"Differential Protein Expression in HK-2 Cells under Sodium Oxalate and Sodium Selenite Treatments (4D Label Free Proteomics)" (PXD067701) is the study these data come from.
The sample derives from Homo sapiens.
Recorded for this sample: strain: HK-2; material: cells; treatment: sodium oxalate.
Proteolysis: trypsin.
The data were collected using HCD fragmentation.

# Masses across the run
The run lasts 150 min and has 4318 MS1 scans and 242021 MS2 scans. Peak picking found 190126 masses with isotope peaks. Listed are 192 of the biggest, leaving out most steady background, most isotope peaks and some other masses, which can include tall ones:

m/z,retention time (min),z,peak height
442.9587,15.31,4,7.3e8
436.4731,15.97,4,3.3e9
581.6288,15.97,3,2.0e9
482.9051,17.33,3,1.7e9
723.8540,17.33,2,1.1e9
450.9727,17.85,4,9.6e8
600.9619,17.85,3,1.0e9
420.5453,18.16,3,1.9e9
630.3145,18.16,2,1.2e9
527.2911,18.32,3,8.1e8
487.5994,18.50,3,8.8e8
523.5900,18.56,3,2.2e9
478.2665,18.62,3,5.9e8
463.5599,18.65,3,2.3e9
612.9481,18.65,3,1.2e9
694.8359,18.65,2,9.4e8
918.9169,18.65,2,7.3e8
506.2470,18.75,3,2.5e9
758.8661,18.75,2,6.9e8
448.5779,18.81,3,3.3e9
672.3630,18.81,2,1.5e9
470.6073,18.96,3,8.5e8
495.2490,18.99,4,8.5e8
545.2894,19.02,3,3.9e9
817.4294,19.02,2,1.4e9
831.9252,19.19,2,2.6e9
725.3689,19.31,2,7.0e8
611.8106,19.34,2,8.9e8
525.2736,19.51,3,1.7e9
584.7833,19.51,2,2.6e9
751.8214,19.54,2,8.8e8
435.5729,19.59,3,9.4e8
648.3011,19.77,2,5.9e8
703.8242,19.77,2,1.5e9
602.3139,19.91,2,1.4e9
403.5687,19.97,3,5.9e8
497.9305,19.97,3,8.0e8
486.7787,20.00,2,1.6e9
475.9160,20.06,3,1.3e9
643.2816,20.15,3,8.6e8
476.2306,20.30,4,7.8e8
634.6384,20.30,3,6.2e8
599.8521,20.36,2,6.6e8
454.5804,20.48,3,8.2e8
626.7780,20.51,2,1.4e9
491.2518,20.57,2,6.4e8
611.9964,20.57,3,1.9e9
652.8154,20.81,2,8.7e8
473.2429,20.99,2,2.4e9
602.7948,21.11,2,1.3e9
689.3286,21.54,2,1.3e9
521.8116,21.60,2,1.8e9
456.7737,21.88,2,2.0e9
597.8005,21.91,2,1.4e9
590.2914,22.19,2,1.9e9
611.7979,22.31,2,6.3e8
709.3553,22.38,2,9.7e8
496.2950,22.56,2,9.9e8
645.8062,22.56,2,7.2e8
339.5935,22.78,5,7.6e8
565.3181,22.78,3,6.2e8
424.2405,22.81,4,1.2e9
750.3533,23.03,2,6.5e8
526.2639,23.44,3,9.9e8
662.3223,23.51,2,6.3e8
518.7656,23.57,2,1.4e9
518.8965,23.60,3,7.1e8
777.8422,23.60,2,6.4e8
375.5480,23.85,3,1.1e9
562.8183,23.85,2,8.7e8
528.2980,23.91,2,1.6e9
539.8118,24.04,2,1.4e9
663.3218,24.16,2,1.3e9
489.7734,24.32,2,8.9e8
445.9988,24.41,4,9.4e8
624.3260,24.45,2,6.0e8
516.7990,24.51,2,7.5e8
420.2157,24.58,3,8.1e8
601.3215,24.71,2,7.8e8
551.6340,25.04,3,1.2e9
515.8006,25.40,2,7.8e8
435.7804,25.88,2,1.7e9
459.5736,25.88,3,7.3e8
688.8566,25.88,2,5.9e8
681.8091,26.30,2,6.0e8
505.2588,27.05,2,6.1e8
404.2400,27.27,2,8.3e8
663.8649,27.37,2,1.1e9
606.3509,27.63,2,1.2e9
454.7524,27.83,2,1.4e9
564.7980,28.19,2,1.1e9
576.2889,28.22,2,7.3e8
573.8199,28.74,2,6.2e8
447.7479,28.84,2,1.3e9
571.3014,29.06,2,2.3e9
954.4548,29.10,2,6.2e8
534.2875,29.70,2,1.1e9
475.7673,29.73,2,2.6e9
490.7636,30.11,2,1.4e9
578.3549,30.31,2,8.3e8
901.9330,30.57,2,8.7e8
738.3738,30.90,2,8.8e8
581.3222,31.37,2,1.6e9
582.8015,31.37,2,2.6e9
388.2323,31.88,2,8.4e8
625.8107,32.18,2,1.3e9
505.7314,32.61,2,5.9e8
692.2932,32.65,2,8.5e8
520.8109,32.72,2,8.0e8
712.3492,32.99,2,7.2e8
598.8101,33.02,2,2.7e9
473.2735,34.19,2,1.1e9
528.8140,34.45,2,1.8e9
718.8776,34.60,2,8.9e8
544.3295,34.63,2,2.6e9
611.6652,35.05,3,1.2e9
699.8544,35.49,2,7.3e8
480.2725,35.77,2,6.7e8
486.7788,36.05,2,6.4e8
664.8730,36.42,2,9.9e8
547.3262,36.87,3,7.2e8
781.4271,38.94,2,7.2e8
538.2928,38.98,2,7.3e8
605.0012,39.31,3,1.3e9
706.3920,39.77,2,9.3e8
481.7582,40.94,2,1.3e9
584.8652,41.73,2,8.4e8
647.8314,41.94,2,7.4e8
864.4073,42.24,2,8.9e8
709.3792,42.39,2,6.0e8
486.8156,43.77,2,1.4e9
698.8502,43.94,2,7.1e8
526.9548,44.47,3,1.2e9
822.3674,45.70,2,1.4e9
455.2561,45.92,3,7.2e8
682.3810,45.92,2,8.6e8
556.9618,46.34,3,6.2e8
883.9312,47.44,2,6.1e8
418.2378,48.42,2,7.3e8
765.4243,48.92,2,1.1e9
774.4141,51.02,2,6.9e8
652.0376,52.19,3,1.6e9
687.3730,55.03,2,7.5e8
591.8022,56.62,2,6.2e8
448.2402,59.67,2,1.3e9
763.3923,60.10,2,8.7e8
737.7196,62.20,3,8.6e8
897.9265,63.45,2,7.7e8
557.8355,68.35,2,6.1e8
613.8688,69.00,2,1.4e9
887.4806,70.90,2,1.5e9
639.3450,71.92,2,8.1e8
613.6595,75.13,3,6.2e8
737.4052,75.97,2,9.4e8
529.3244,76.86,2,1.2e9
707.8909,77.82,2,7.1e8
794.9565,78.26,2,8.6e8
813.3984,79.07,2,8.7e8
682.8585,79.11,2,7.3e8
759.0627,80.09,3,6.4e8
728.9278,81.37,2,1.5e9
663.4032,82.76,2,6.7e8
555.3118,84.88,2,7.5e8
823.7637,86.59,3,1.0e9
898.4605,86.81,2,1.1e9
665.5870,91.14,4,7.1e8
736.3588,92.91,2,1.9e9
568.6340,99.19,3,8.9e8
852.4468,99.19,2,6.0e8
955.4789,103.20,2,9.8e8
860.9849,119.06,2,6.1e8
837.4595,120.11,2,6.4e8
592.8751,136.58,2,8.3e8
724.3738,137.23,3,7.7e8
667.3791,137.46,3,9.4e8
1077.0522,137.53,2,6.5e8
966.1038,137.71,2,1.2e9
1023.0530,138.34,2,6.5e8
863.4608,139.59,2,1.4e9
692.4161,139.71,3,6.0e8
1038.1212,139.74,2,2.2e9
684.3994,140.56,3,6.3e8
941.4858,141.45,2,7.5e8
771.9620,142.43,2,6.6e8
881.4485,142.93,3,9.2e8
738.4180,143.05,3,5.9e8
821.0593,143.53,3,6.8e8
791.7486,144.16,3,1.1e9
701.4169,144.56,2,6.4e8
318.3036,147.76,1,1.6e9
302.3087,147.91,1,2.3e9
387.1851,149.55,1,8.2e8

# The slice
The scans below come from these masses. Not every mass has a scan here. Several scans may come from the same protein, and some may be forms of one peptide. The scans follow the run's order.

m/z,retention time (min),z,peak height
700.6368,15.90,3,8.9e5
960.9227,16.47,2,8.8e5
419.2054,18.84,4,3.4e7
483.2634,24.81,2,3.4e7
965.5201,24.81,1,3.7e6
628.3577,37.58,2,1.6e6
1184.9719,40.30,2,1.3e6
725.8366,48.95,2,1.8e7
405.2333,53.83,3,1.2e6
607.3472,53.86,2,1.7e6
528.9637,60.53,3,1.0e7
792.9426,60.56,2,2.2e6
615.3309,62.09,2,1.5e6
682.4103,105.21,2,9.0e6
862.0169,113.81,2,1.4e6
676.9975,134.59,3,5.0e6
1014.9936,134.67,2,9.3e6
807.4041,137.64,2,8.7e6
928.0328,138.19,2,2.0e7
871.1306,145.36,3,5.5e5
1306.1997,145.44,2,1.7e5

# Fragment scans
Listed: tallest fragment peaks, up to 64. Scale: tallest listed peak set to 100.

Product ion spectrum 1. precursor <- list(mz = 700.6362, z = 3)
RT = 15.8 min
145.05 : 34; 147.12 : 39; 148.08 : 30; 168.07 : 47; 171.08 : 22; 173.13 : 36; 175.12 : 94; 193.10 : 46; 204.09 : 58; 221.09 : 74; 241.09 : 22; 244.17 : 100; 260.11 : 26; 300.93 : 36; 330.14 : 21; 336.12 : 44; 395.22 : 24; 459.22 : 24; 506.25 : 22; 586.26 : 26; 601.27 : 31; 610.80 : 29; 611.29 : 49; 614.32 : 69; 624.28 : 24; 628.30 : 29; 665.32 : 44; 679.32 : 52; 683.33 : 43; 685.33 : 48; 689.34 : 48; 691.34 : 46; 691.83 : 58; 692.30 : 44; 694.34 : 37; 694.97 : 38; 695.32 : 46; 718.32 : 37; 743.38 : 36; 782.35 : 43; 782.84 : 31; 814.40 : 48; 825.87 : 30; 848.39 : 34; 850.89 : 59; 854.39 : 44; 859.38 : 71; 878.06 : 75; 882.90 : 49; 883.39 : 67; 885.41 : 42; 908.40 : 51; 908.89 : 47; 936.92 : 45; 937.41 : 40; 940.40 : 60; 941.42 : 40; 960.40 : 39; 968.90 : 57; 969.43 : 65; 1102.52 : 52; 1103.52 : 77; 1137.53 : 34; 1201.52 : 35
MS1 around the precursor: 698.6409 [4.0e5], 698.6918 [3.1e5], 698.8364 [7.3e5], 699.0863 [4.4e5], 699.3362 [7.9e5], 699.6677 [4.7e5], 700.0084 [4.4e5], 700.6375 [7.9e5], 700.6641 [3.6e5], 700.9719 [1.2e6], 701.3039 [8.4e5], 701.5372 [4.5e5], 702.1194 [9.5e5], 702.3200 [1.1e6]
Best match: YGDGGSSFQSTTGHC[+57.0215]VHM[+15.9949]R
Assignment confidence: very high
Peak labels: 175.12: y1, 459.22: y3, 718.32: y5, 1201.52: y10, 601.27: y10++, 782.35: y13++, 825.87: y14++, 854.39: y15++, 882.90: y16++, 940.40: y17++, 968.90: y18++, 221.09: b2, 336.12: b3, 395.22: y3-CH4SO, 1137.53: y10-CH4SO, 850.89: y16-CH4SO++, 908.40: y17-CH4SO++, 960.40: y18-NH3++, 193.10: a2, 694.97: parent-NH3+++

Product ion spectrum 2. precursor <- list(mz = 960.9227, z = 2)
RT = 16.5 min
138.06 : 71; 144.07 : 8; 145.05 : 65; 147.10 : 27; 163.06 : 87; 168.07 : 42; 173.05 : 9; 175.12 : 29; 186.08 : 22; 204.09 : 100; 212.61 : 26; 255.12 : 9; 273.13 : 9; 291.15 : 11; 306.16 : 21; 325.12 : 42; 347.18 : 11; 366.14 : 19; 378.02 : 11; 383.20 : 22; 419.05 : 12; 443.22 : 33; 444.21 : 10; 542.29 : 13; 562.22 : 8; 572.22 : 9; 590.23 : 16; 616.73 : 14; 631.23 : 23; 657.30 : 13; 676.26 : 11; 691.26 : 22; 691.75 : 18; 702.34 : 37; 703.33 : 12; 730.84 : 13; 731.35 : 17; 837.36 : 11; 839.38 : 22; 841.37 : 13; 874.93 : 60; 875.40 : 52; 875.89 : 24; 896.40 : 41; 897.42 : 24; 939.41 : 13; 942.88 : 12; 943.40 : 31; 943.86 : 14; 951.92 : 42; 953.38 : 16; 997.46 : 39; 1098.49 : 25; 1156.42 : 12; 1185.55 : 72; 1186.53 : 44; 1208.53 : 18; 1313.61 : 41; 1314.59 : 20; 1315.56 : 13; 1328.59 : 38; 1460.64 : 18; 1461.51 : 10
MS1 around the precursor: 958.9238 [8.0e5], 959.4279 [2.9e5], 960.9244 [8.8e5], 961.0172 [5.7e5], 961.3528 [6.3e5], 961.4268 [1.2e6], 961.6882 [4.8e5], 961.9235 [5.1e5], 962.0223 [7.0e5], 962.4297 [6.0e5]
Best match: GDGGSSFQSTTGHC[+57.0215]VHMR
Assignment confidence: very high
Peak labels: 175.12: y1, 306.16: y2, 443.22: y3, 542.29: y4, 839.38: y6, 896.40: y7, 997.46: y8, 1098.49: y9, 1185.55: y10, 1313.61: y11, 657.30: y11++, 1460.64: y12, 730.84: y12++, 173.05: b2, 837.36: y15-H2O++, 590.23: b7-H2O, 951.92: parent-H2O++

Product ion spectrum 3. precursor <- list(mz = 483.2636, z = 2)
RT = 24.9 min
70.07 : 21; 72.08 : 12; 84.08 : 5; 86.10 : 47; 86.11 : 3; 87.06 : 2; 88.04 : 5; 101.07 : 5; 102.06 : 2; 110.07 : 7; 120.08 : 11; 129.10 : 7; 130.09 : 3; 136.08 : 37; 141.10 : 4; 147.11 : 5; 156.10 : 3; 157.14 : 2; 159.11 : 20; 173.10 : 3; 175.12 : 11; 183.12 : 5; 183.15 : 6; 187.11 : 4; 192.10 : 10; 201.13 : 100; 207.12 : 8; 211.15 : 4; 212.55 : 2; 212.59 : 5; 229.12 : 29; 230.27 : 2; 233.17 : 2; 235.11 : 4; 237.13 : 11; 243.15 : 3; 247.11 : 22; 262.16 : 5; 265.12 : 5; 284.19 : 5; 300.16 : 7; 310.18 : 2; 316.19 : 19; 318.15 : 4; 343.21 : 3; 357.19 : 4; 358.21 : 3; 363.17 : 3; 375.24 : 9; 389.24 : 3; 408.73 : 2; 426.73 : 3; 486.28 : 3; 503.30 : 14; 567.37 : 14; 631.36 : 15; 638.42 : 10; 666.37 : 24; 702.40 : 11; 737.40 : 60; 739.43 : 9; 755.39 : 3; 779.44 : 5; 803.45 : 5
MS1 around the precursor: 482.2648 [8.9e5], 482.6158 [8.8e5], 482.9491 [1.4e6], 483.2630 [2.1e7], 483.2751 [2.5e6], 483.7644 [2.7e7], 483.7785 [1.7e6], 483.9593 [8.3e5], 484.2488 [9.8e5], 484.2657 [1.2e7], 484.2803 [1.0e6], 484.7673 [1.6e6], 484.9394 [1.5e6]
Best match: DIAYQLSR
Assignment confidence: very high
Peak labels: 175.12: y1, 262.16: y2, 375.24: y3, 503.30: y4, 666.37: y5, 737.40: y6, 229.12: b2, 300.16: b3, 358.21: y3-NH3, 486.28: y4-NH3, 243.15: y4-H2O++, 88.04: a1, 201.13: a2, 363.17: int(AYQ), 86.10: imm. L/I, 101.07: imm. Q, 136.08: imm. Y

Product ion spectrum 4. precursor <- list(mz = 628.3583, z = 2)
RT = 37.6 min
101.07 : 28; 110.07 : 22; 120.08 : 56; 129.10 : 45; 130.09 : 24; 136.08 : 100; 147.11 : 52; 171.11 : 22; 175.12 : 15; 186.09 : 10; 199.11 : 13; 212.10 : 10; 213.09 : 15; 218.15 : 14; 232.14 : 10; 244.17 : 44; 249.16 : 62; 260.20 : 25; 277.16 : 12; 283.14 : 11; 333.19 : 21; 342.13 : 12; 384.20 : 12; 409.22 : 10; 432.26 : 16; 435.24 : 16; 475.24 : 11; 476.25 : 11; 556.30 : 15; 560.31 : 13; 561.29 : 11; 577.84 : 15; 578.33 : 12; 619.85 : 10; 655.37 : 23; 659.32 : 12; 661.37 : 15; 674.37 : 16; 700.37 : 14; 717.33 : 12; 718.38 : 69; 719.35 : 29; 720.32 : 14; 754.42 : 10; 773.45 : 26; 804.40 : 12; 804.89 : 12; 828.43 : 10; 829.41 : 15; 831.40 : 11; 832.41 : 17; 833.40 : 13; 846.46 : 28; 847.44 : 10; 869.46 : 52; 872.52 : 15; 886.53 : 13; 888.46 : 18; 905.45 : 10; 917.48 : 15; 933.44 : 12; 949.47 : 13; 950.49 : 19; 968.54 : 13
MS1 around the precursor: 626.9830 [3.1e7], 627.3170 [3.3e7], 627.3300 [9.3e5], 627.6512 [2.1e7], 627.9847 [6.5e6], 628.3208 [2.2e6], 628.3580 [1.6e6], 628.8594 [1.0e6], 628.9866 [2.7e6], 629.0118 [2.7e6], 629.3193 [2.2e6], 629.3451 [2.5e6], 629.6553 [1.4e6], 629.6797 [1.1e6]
Best match: TPNAVVIVEDAK
Assignment confidence: very high
Peak labels: 147.11: y1, 218.15: y2, 561.29: y5, 674.37: y6, 773.45: y7, 872.52: y8, 199.11: b2, 384.20: b4, 129.10: y1-H2O, 130.09: y1-NH3, 171.11: a2, 619.85: parent-NH3++

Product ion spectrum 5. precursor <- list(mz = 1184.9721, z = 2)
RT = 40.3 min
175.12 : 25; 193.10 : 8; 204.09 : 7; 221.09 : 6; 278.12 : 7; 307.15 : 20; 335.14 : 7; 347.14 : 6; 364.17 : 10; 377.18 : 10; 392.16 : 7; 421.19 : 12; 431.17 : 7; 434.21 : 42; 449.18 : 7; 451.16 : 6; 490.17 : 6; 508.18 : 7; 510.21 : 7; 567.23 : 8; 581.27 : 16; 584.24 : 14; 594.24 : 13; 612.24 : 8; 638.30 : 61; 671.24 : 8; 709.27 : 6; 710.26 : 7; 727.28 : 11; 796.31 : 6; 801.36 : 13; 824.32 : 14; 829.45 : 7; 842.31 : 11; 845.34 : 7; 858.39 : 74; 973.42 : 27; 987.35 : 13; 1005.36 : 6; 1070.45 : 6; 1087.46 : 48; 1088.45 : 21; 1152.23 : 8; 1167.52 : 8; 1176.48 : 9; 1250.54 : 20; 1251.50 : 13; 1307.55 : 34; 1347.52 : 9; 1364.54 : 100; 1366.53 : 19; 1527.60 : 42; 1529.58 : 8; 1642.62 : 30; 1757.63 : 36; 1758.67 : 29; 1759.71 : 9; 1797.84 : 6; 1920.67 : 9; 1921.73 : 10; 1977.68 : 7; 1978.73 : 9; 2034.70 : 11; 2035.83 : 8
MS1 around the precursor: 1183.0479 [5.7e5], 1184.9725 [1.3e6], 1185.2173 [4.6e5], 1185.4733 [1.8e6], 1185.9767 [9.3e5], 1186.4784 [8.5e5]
Best match: GGGYGGYDDYGGYNDGYGFGSDR
Assignment confidence: very high
Peak labels: 175.12: y1, 377.18: y3, 434.21: y4, 581.27: y5, 638.30: y6, 801.36: y7, 858.39: y8, 973.42: y9, 1087.46: y10, 1250.54: y11, 1307.55: y12, 1364.54: y13, 1527.60: y14, 1642.62: y15, 1757.63: y16, 335.14: b4, 392.16: b5, 449.18: b6, 612.24: b7, 727.28: b8, 842.31: b9, 1005.36: b10, 1070.45: y10-NH3, 1347.52: y13-NH3, 431.17: b6-H2O, 594.24: b7-H2O, 709.27: b8-H2O, 987.35: b10-H2O, 307.15: a4, 364.17: a5, 421.19: a6, 193.10: int(GY-CO), 221.09: int(GY), 278.12: int(YN)

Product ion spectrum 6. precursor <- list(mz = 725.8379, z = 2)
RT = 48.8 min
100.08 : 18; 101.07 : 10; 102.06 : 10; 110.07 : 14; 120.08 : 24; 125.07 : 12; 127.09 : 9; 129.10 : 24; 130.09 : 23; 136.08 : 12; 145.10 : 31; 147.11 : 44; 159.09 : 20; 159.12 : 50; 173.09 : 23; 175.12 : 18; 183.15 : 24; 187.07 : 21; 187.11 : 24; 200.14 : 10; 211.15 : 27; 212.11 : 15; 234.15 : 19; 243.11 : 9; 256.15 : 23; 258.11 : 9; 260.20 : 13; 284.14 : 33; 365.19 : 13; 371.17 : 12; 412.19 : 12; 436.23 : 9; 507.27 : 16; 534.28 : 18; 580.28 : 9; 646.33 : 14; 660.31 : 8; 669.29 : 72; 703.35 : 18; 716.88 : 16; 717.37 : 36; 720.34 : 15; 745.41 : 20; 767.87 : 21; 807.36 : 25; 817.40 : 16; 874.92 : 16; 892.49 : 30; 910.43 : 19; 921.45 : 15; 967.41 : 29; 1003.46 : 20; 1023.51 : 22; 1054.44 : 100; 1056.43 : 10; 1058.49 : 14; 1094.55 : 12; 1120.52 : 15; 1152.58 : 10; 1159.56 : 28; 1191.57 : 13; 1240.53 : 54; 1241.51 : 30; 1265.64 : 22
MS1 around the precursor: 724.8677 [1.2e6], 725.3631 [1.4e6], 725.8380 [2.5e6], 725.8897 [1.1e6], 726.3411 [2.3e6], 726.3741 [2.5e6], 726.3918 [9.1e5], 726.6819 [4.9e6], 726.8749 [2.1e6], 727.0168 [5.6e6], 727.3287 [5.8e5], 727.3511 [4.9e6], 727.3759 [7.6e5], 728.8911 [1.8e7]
Best match: LPWSC[+57.0215]SADEVMR
Assignment confidence: very high
Peak labels: 175.12: y1, 534.28: y4, 720.34: y6, 967.41: y8, 1054.44: y9, 1240.53: y10, 669.29: y11++, 211.15: b2, 183.15: a2, 371.17: int(PWS), 102.06: imm. E, 159.09: imm. W

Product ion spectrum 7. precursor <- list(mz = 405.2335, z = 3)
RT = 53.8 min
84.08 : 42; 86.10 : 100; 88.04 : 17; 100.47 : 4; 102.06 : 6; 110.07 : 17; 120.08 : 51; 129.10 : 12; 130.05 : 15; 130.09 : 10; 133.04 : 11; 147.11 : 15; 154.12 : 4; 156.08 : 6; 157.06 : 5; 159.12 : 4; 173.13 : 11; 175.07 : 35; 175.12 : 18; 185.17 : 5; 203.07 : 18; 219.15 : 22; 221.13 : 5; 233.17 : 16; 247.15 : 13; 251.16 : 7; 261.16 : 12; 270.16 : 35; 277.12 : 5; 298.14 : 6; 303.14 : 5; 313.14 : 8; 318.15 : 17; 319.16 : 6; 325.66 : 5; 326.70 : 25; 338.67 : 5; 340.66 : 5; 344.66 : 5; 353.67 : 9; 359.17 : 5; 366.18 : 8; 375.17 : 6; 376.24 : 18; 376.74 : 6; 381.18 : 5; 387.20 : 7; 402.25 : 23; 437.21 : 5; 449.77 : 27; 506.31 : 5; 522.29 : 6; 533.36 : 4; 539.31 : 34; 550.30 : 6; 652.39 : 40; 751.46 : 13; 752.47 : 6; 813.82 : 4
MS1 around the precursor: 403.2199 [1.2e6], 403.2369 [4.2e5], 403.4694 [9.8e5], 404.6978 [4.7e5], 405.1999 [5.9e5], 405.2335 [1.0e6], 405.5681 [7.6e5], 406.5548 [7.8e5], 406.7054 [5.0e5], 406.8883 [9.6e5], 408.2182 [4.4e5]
Best match: DSLFVLHVQR
Assignment confidence: very high
Peak labels: 175.12: y1, 402.25: y3, 539.31: y4, 270.16: y4++, 652.39: y5, 326.70: y5++, 751.46: y6, 376.24: y6++, 449.77: y7++, 506.31: y8++, 203.07: b2, 522.29: y4-NH3, 298.14: b3-H2O, 88.04: a1, 175.07: a2, 219.15: int(FV-CO), 233.17: int(LF-CO), 247.15: int(FV), 261.16: int(LF), 86.10: imm. L/I, 110.07: imm. H, 120.08: imm. F

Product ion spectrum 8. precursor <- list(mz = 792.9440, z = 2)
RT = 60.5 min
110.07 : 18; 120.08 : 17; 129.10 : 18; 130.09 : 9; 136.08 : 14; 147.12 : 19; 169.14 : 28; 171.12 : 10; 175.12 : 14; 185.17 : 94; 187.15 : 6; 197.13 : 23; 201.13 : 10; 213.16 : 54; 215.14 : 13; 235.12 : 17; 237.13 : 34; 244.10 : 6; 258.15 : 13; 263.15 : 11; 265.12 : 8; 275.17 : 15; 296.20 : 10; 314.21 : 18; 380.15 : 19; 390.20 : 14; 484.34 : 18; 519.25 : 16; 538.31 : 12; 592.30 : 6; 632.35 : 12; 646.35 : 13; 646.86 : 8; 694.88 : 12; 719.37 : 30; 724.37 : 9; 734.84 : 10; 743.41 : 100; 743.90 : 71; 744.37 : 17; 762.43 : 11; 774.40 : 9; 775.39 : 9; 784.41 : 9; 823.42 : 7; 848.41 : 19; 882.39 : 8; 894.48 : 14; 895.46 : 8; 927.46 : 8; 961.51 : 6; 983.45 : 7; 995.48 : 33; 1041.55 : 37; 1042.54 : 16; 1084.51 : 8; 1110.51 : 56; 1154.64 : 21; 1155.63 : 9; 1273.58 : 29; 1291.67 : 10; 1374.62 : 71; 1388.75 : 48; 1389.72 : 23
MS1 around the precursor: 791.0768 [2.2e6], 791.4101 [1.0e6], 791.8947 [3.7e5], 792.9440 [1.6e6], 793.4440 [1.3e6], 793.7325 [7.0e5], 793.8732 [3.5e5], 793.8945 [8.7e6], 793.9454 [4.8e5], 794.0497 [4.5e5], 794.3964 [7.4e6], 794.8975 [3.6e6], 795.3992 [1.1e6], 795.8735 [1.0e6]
Best match: VPPHLFAVADTVYR
Assignment confidence: very high
Peak labels: 175.12: y1, 538.31: y4, 724.37: y6, 823.42: y7, 894.48: y8, 1041.55: y9, 1154.64: y10, 1291.67: y11, 646.35: y11++, 1388.75: y12, 694.88: y12++, 743.41: y13++, 197.13: b2, 762.43: b7, 169.14: a2, 784.41: parent-NH3++, 110.07: imm. H, 120.08: imm. F, 136.08: imm. Y

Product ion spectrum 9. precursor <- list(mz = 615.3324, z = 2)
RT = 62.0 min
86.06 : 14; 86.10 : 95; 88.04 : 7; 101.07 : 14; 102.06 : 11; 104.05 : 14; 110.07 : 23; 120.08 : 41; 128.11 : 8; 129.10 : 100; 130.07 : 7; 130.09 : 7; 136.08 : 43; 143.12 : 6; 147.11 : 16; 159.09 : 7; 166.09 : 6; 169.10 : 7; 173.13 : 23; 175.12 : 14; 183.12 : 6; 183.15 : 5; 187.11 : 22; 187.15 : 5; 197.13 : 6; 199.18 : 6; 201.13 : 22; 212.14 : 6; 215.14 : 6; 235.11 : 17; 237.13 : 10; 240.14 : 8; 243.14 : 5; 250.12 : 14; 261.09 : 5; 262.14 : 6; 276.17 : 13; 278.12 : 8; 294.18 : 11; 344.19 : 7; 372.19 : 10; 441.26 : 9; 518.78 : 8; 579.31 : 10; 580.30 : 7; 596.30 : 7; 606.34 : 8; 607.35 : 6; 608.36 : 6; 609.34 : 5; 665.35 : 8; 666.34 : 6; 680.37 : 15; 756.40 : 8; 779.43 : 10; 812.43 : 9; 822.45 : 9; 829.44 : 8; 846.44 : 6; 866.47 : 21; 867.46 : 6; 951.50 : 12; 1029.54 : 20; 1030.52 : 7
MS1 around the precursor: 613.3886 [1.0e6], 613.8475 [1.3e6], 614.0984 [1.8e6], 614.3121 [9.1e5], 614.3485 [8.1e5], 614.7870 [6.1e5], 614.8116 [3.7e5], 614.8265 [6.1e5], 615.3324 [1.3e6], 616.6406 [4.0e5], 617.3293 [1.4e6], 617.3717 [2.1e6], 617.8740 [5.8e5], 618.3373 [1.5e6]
Best match: VTYSVTGFLDK
Assignment confidence: very high
Peak labels: 147.11: y1, 262.14: y2, 579.31: y5, 680.37: y6, 779.43: y7, 866.47: y8, 1029.54: y9, 201.13: b2, 129.10: y1-H2O, 130.09: y1-NH3, 183.12: b2-H2O, 173.13: a2, 606.34: parent-H2O++, 86.10: imm. L/I, 88.04: imm. D, 120.08: imm. F, 136.08: imm. Y

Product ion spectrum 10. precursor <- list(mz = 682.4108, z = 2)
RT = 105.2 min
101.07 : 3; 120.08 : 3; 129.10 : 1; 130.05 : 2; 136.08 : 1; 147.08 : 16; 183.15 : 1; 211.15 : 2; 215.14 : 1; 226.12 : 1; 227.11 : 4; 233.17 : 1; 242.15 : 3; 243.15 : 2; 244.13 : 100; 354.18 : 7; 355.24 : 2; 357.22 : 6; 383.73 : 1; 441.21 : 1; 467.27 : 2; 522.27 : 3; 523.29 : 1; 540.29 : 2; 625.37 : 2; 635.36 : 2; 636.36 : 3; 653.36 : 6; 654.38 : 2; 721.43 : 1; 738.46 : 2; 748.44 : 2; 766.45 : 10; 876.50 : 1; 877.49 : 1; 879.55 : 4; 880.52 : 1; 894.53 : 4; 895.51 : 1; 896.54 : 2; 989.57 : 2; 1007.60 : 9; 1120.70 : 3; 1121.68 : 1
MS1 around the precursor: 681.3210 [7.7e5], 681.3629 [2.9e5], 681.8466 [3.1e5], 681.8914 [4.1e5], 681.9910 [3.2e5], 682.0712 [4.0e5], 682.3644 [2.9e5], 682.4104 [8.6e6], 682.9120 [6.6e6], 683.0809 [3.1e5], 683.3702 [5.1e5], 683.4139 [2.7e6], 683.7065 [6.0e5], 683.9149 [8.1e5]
Best match: LPAGQSVLLQLPQ
Assignment confidence: very high
Peak labels: 147.08: y1, 244.13: y2, 357.22: y3, 211.15: b2, 467.27: b5, 653.36: b7, 766.45: b8, 879.55: b9, 1007.60: b10, 130.05: y1-NH3, 226.12: y2-H2O, 227.11: y2-NH3, 880.52: y8-NH3, 635.36: b7-H2O, 748.44: b8-H2O, 183.15: a2, 738.46: a8, 242.15: int(LQ), 354.18: int(PAGQ), 540.29: int(PAGQSV), 101.07: imm. Q

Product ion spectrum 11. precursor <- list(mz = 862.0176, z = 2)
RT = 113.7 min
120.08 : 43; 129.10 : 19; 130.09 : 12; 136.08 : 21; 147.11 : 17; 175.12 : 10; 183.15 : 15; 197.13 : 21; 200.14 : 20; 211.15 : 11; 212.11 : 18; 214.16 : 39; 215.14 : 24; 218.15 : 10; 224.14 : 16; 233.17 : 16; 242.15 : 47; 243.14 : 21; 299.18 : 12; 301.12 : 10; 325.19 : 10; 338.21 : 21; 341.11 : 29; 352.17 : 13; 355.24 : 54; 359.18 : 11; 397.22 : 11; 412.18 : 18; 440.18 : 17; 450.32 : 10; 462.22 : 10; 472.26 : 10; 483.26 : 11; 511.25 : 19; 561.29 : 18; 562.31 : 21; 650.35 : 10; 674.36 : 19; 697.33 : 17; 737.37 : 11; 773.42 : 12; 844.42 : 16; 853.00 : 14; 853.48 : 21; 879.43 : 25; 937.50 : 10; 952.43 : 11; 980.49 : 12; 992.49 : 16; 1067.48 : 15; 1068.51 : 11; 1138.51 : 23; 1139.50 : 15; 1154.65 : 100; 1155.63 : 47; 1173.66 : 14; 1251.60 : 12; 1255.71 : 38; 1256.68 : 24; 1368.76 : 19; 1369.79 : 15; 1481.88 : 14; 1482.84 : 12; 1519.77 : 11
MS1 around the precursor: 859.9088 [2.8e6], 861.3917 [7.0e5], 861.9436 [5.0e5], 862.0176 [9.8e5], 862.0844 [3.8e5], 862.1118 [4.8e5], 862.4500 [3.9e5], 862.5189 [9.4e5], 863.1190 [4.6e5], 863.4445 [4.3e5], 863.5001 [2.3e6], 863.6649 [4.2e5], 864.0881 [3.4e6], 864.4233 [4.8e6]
Compared with scan 4, this peptide measures about 467.32 Da heavier. Shared peaks include scan 4's y1, y2, y5 and y6.
Best match: QLLLTPNAVVIVEDAK
Assignment confidence: very high
Peak labels: 147.11: y1, 218.15: y2, 462.22: y4, 561.29: y5, 674.36: y6, 1154.65: y11, 1255.71: y12, 1368.76: y13, 1481.88: y14, 242.15: b2, 355.24: b3, 129.10: y1-H2O, 130.09: y1-NH3, 200.14: y2-H2O, 224.14: b2-H2O, 338.21: b3-NH3, 450.32: b4-H2O, 214.16: a2, 853.00: parent-H2O++, 853.48: parent-NH3++

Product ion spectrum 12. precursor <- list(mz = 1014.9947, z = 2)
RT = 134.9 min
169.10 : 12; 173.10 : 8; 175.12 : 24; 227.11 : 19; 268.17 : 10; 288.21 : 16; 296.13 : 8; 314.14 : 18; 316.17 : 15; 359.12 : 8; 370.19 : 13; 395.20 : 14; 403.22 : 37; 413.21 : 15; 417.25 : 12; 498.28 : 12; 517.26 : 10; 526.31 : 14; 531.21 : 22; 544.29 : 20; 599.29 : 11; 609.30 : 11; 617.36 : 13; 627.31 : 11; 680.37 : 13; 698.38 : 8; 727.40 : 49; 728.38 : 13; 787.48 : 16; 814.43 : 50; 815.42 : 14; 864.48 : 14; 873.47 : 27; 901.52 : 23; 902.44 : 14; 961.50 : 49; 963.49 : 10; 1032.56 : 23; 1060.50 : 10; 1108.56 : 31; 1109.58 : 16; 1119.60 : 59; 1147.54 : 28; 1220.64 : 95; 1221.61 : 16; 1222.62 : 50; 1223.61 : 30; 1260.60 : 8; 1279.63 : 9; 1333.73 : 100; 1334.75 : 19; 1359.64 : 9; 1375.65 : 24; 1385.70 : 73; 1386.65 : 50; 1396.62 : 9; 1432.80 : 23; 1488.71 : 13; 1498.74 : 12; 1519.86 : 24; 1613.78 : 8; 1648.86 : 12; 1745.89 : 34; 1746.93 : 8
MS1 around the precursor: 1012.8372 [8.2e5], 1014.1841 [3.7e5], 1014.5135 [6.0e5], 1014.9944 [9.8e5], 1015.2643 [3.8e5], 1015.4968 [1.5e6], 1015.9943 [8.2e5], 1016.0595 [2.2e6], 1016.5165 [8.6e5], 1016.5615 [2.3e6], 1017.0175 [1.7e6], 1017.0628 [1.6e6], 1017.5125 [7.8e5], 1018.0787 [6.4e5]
Best match: ATENDIYNFFSPLNPMR
Assignment confidence: very high
Peak labels: 175.12: y1, 403.22: y3, 517.26: y4, 727.40: y6, 814.43: y7, 961.50: y8, 1108.56: y9, 1222.62: y10, 1385.70: y11, 1498.74: y12, 1613.78: y13, 173.10: b2, 531.21: b5, 359.12: int(END)

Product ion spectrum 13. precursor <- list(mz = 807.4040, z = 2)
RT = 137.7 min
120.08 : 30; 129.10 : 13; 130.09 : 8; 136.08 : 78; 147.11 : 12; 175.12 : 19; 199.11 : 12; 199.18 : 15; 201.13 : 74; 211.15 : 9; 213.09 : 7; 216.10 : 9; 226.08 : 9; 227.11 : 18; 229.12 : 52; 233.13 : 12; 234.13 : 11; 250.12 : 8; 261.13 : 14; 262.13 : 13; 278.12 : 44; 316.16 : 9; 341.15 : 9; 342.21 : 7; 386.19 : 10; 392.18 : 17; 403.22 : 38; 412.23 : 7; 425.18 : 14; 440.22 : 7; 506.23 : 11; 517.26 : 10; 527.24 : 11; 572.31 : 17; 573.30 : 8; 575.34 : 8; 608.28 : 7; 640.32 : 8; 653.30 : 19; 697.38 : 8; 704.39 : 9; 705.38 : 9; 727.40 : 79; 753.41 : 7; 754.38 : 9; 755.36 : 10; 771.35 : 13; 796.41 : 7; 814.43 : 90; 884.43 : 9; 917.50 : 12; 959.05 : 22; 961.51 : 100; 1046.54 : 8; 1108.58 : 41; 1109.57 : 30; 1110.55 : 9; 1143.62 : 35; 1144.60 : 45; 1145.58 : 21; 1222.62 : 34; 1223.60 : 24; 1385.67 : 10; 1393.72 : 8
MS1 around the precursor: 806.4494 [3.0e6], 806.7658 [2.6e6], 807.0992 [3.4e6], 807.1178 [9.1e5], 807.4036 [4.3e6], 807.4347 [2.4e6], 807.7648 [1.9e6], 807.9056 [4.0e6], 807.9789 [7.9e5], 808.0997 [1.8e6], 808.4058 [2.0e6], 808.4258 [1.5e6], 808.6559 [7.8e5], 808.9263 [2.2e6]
Relative to scan 12, this peptide measures about 415.18 Da lighter. Recurring here: that scan's y1, y3, y4, y6, y7, y8, y9 and y10.
Best match: DIYNFFSPLNPMR
Assignment confidence: very high
Peak labels: 175.12: y1, 403.22: y3, 517.26: y4, 727.40: y6, 814.43: y7, 961.51: y8, 1108.58: y9, 1222.62: y10, 1385.67: y11, 229.12: b2, 392.18: b3, 506.23: b4, 653.30: b5, 386.19: y3-NH3, 796.41: y7-H2O, 201.13: a2, 211.15: int(PL), 250.12: int(YN-CO), 278.12: int(YN), 120.08: imm. F, 136.08: imm. Y

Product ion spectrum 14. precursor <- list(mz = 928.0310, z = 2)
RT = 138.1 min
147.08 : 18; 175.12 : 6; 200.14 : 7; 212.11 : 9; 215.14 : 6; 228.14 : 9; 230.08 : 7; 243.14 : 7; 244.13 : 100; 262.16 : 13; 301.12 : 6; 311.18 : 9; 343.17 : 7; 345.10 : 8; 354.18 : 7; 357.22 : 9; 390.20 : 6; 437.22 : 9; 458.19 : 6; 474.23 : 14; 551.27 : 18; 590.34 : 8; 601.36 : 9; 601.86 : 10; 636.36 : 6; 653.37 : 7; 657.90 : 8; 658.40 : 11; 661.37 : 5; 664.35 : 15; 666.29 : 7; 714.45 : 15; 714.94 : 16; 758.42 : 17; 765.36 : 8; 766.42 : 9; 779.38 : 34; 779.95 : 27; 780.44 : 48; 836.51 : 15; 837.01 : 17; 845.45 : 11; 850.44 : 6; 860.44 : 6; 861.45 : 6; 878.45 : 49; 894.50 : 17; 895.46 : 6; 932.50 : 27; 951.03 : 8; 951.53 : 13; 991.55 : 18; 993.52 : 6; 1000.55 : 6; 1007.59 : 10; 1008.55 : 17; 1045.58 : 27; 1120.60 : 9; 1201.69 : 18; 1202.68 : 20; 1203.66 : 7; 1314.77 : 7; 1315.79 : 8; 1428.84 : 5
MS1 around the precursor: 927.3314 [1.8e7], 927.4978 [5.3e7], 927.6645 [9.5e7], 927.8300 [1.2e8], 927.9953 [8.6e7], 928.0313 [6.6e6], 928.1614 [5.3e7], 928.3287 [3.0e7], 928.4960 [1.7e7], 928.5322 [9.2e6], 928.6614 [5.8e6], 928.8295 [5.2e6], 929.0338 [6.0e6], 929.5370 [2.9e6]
Relative to scan 10, this peptide measures about 491.24 Da heavier. The peaks in common include that scan's y1, y2 and y3.
Best match: NITYLPAGQSVLLQLPQ
Assignment confidence: high
Peak labels: 147.08: y1, 244.13: y2, 357.22: y3, 228.14: b2, 1007.59: y9-H2O, 311.18: b3-H2O, 474.23: b4-H2O, 200.14: a2

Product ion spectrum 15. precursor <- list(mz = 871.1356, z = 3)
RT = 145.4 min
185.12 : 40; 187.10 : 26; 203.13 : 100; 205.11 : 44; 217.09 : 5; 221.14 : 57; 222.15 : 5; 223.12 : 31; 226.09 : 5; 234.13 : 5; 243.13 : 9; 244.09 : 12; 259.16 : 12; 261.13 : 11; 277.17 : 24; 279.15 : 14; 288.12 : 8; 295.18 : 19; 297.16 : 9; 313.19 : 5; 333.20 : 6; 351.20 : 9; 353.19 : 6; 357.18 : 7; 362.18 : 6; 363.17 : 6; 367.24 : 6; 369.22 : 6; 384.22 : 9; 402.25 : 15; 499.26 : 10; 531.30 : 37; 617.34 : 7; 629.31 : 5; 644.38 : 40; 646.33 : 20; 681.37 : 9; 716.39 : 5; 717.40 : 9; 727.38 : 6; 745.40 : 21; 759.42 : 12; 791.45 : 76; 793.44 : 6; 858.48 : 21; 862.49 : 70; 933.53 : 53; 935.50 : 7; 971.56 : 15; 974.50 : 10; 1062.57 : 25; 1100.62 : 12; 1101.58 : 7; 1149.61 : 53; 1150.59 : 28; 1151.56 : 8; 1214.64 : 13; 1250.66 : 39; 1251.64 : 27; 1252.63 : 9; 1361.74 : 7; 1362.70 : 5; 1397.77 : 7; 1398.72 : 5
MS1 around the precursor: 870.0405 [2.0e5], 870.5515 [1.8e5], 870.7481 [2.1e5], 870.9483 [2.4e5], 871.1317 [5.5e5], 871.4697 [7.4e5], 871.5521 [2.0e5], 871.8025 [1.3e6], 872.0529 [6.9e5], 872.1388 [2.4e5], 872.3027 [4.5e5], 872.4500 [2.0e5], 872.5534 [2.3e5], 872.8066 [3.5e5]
Best match: VGVQDFVLLENFTSEAAFIENLR
Assignment confidence: very high
Peak labels: 402.25: y3, 531.30: y4, 644.38: y5, 791.45: y6, 862.49: y7, 933.53: y8, 1062.57: y9, 1149.61: y10, 1250.66: y11, 384.22: b4, 499.26: b5, 646.33: b6, 745.40: b7, 858.48: b8, 971.56: b9, 1100.62: b10, 1361.74: b12, 727.38: b7-H2O, 717.40: a7, 217.09: int(SE), 244.09: int(QD), 288.12: int(SEA), 357.18: int(LEN)

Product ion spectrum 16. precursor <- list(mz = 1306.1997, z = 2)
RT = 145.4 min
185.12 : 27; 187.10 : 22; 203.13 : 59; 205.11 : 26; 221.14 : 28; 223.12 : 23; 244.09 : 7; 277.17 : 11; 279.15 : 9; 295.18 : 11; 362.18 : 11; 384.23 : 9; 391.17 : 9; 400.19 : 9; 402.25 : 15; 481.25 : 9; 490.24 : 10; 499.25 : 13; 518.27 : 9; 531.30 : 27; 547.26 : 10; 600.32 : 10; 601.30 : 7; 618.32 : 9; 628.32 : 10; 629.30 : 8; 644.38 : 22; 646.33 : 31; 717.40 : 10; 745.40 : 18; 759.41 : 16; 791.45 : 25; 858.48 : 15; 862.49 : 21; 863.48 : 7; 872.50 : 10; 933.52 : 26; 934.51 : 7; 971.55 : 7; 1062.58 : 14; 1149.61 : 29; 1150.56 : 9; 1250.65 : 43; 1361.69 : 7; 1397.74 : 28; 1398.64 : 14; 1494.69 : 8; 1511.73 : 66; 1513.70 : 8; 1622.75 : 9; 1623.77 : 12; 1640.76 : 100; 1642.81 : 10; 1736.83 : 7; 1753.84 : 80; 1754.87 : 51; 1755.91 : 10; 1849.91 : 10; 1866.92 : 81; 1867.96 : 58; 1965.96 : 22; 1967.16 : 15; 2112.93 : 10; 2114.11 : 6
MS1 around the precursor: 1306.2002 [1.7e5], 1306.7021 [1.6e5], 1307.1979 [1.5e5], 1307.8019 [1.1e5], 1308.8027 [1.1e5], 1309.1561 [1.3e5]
The same neutral mass as scan 15, in a different charge state and at about the same time. Recurring here: scan 15's y4, y5, y6, y7, y8, y9, y10 and y11.
Best match: VGVQDFVLLENFTSEAAFIENLR
Assignment confidence: very high
Peak labels: 402.25: y3, 531.30: y4, 644.38: y5, 791.45: y6, 862.49: y7, 933.52: y8, 1062.58: y9, 1149.61: y10, 1250.65: y11, 1397.74: y12, 384.23: b4, 499.25: b5, 646.33: b6, 745.40: b7, 858.48: b8, 1623.77: y14-NH3, 481.25: b5-H2O, 628.32: b6-H2O, 629.30: b6-NH3, 717.40: a7, 244.09: int(QD), 391.17: int(QDF), 400.19: int(GVQD)

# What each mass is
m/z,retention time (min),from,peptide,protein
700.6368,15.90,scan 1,YGDGGSSFQSTTGHC[+57.0215]VHM[+15.9949]R,HNRNPH2
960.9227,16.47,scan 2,GDGGSSFQSTTGHC[+57.0215]VHMR,HNRNPH2
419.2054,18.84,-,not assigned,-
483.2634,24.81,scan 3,DIAYQLSR,PHB1
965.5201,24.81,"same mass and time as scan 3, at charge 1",DIAYQLSR,PHB1
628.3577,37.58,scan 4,TPNAVVIVEDAK,MYO1C
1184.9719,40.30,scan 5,GGGYGGYDDYGGYNDGYGFGSDR,HNRNPH2
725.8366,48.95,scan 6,LPWSC[+57.0215]SADEVMR,HNRNPH2
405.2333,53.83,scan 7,DSLFVLHVQR,MYO1C
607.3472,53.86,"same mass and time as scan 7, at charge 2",DSLFVLHVQR,MYO1C
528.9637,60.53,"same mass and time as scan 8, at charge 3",VPPHLFAVADTVYR,MYO1C
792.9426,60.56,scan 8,VPPHLFAVADTVYR,MYO1C
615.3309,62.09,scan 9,VTYSVTGFLDK,MYO1C
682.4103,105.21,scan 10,LPAGQSVLLQLPQ,PHB1
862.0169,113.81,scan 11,QLLLTPNAVVIVEDAK,MYO1C
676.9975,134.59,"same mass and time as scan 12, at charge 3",ATENDIYNFFSPLNPMR,HNRNPH2
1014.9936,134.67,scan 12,ATENDIYNFFSPLNPMR,HNRNPH2
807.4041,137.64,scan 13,DIYNFFSPLNPMR,HNRNPH2
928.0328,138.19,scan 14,NITYLPAGQSVLLQLPQ,PHB1
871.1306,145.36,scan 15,VGVQDFVLLENFTSEAAFIENLR,MYO1C
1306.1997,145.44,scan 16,VGVQDFVLLENFTSEAAFIENLR,MYO1C

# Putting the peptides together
- Scans 1, 2, 5, 6, 12 and 13: 6 peptides of Heterogeneous nuclear ribonucleoprotein H2 (HNRNPH2, P55795). These scans cover residues 18-29, 237-259, 276-294 and 300-316 of its 449 residues.
- Scans 3, 10 and 14: 3 peptides of Prohibitin 1 (PHB1, P35232). These scans cover residues 246-253 and 256-272 of its 272 residues.
- Scans 4, 7, 8, 9, 11, 15 and 16: 6 peptides of Unconventional myosin-Ic (MYO1C, O00159). These scans cover residues 46-68, 112-125, 551-561, 939-954 and 974-983 of its 1063 residues.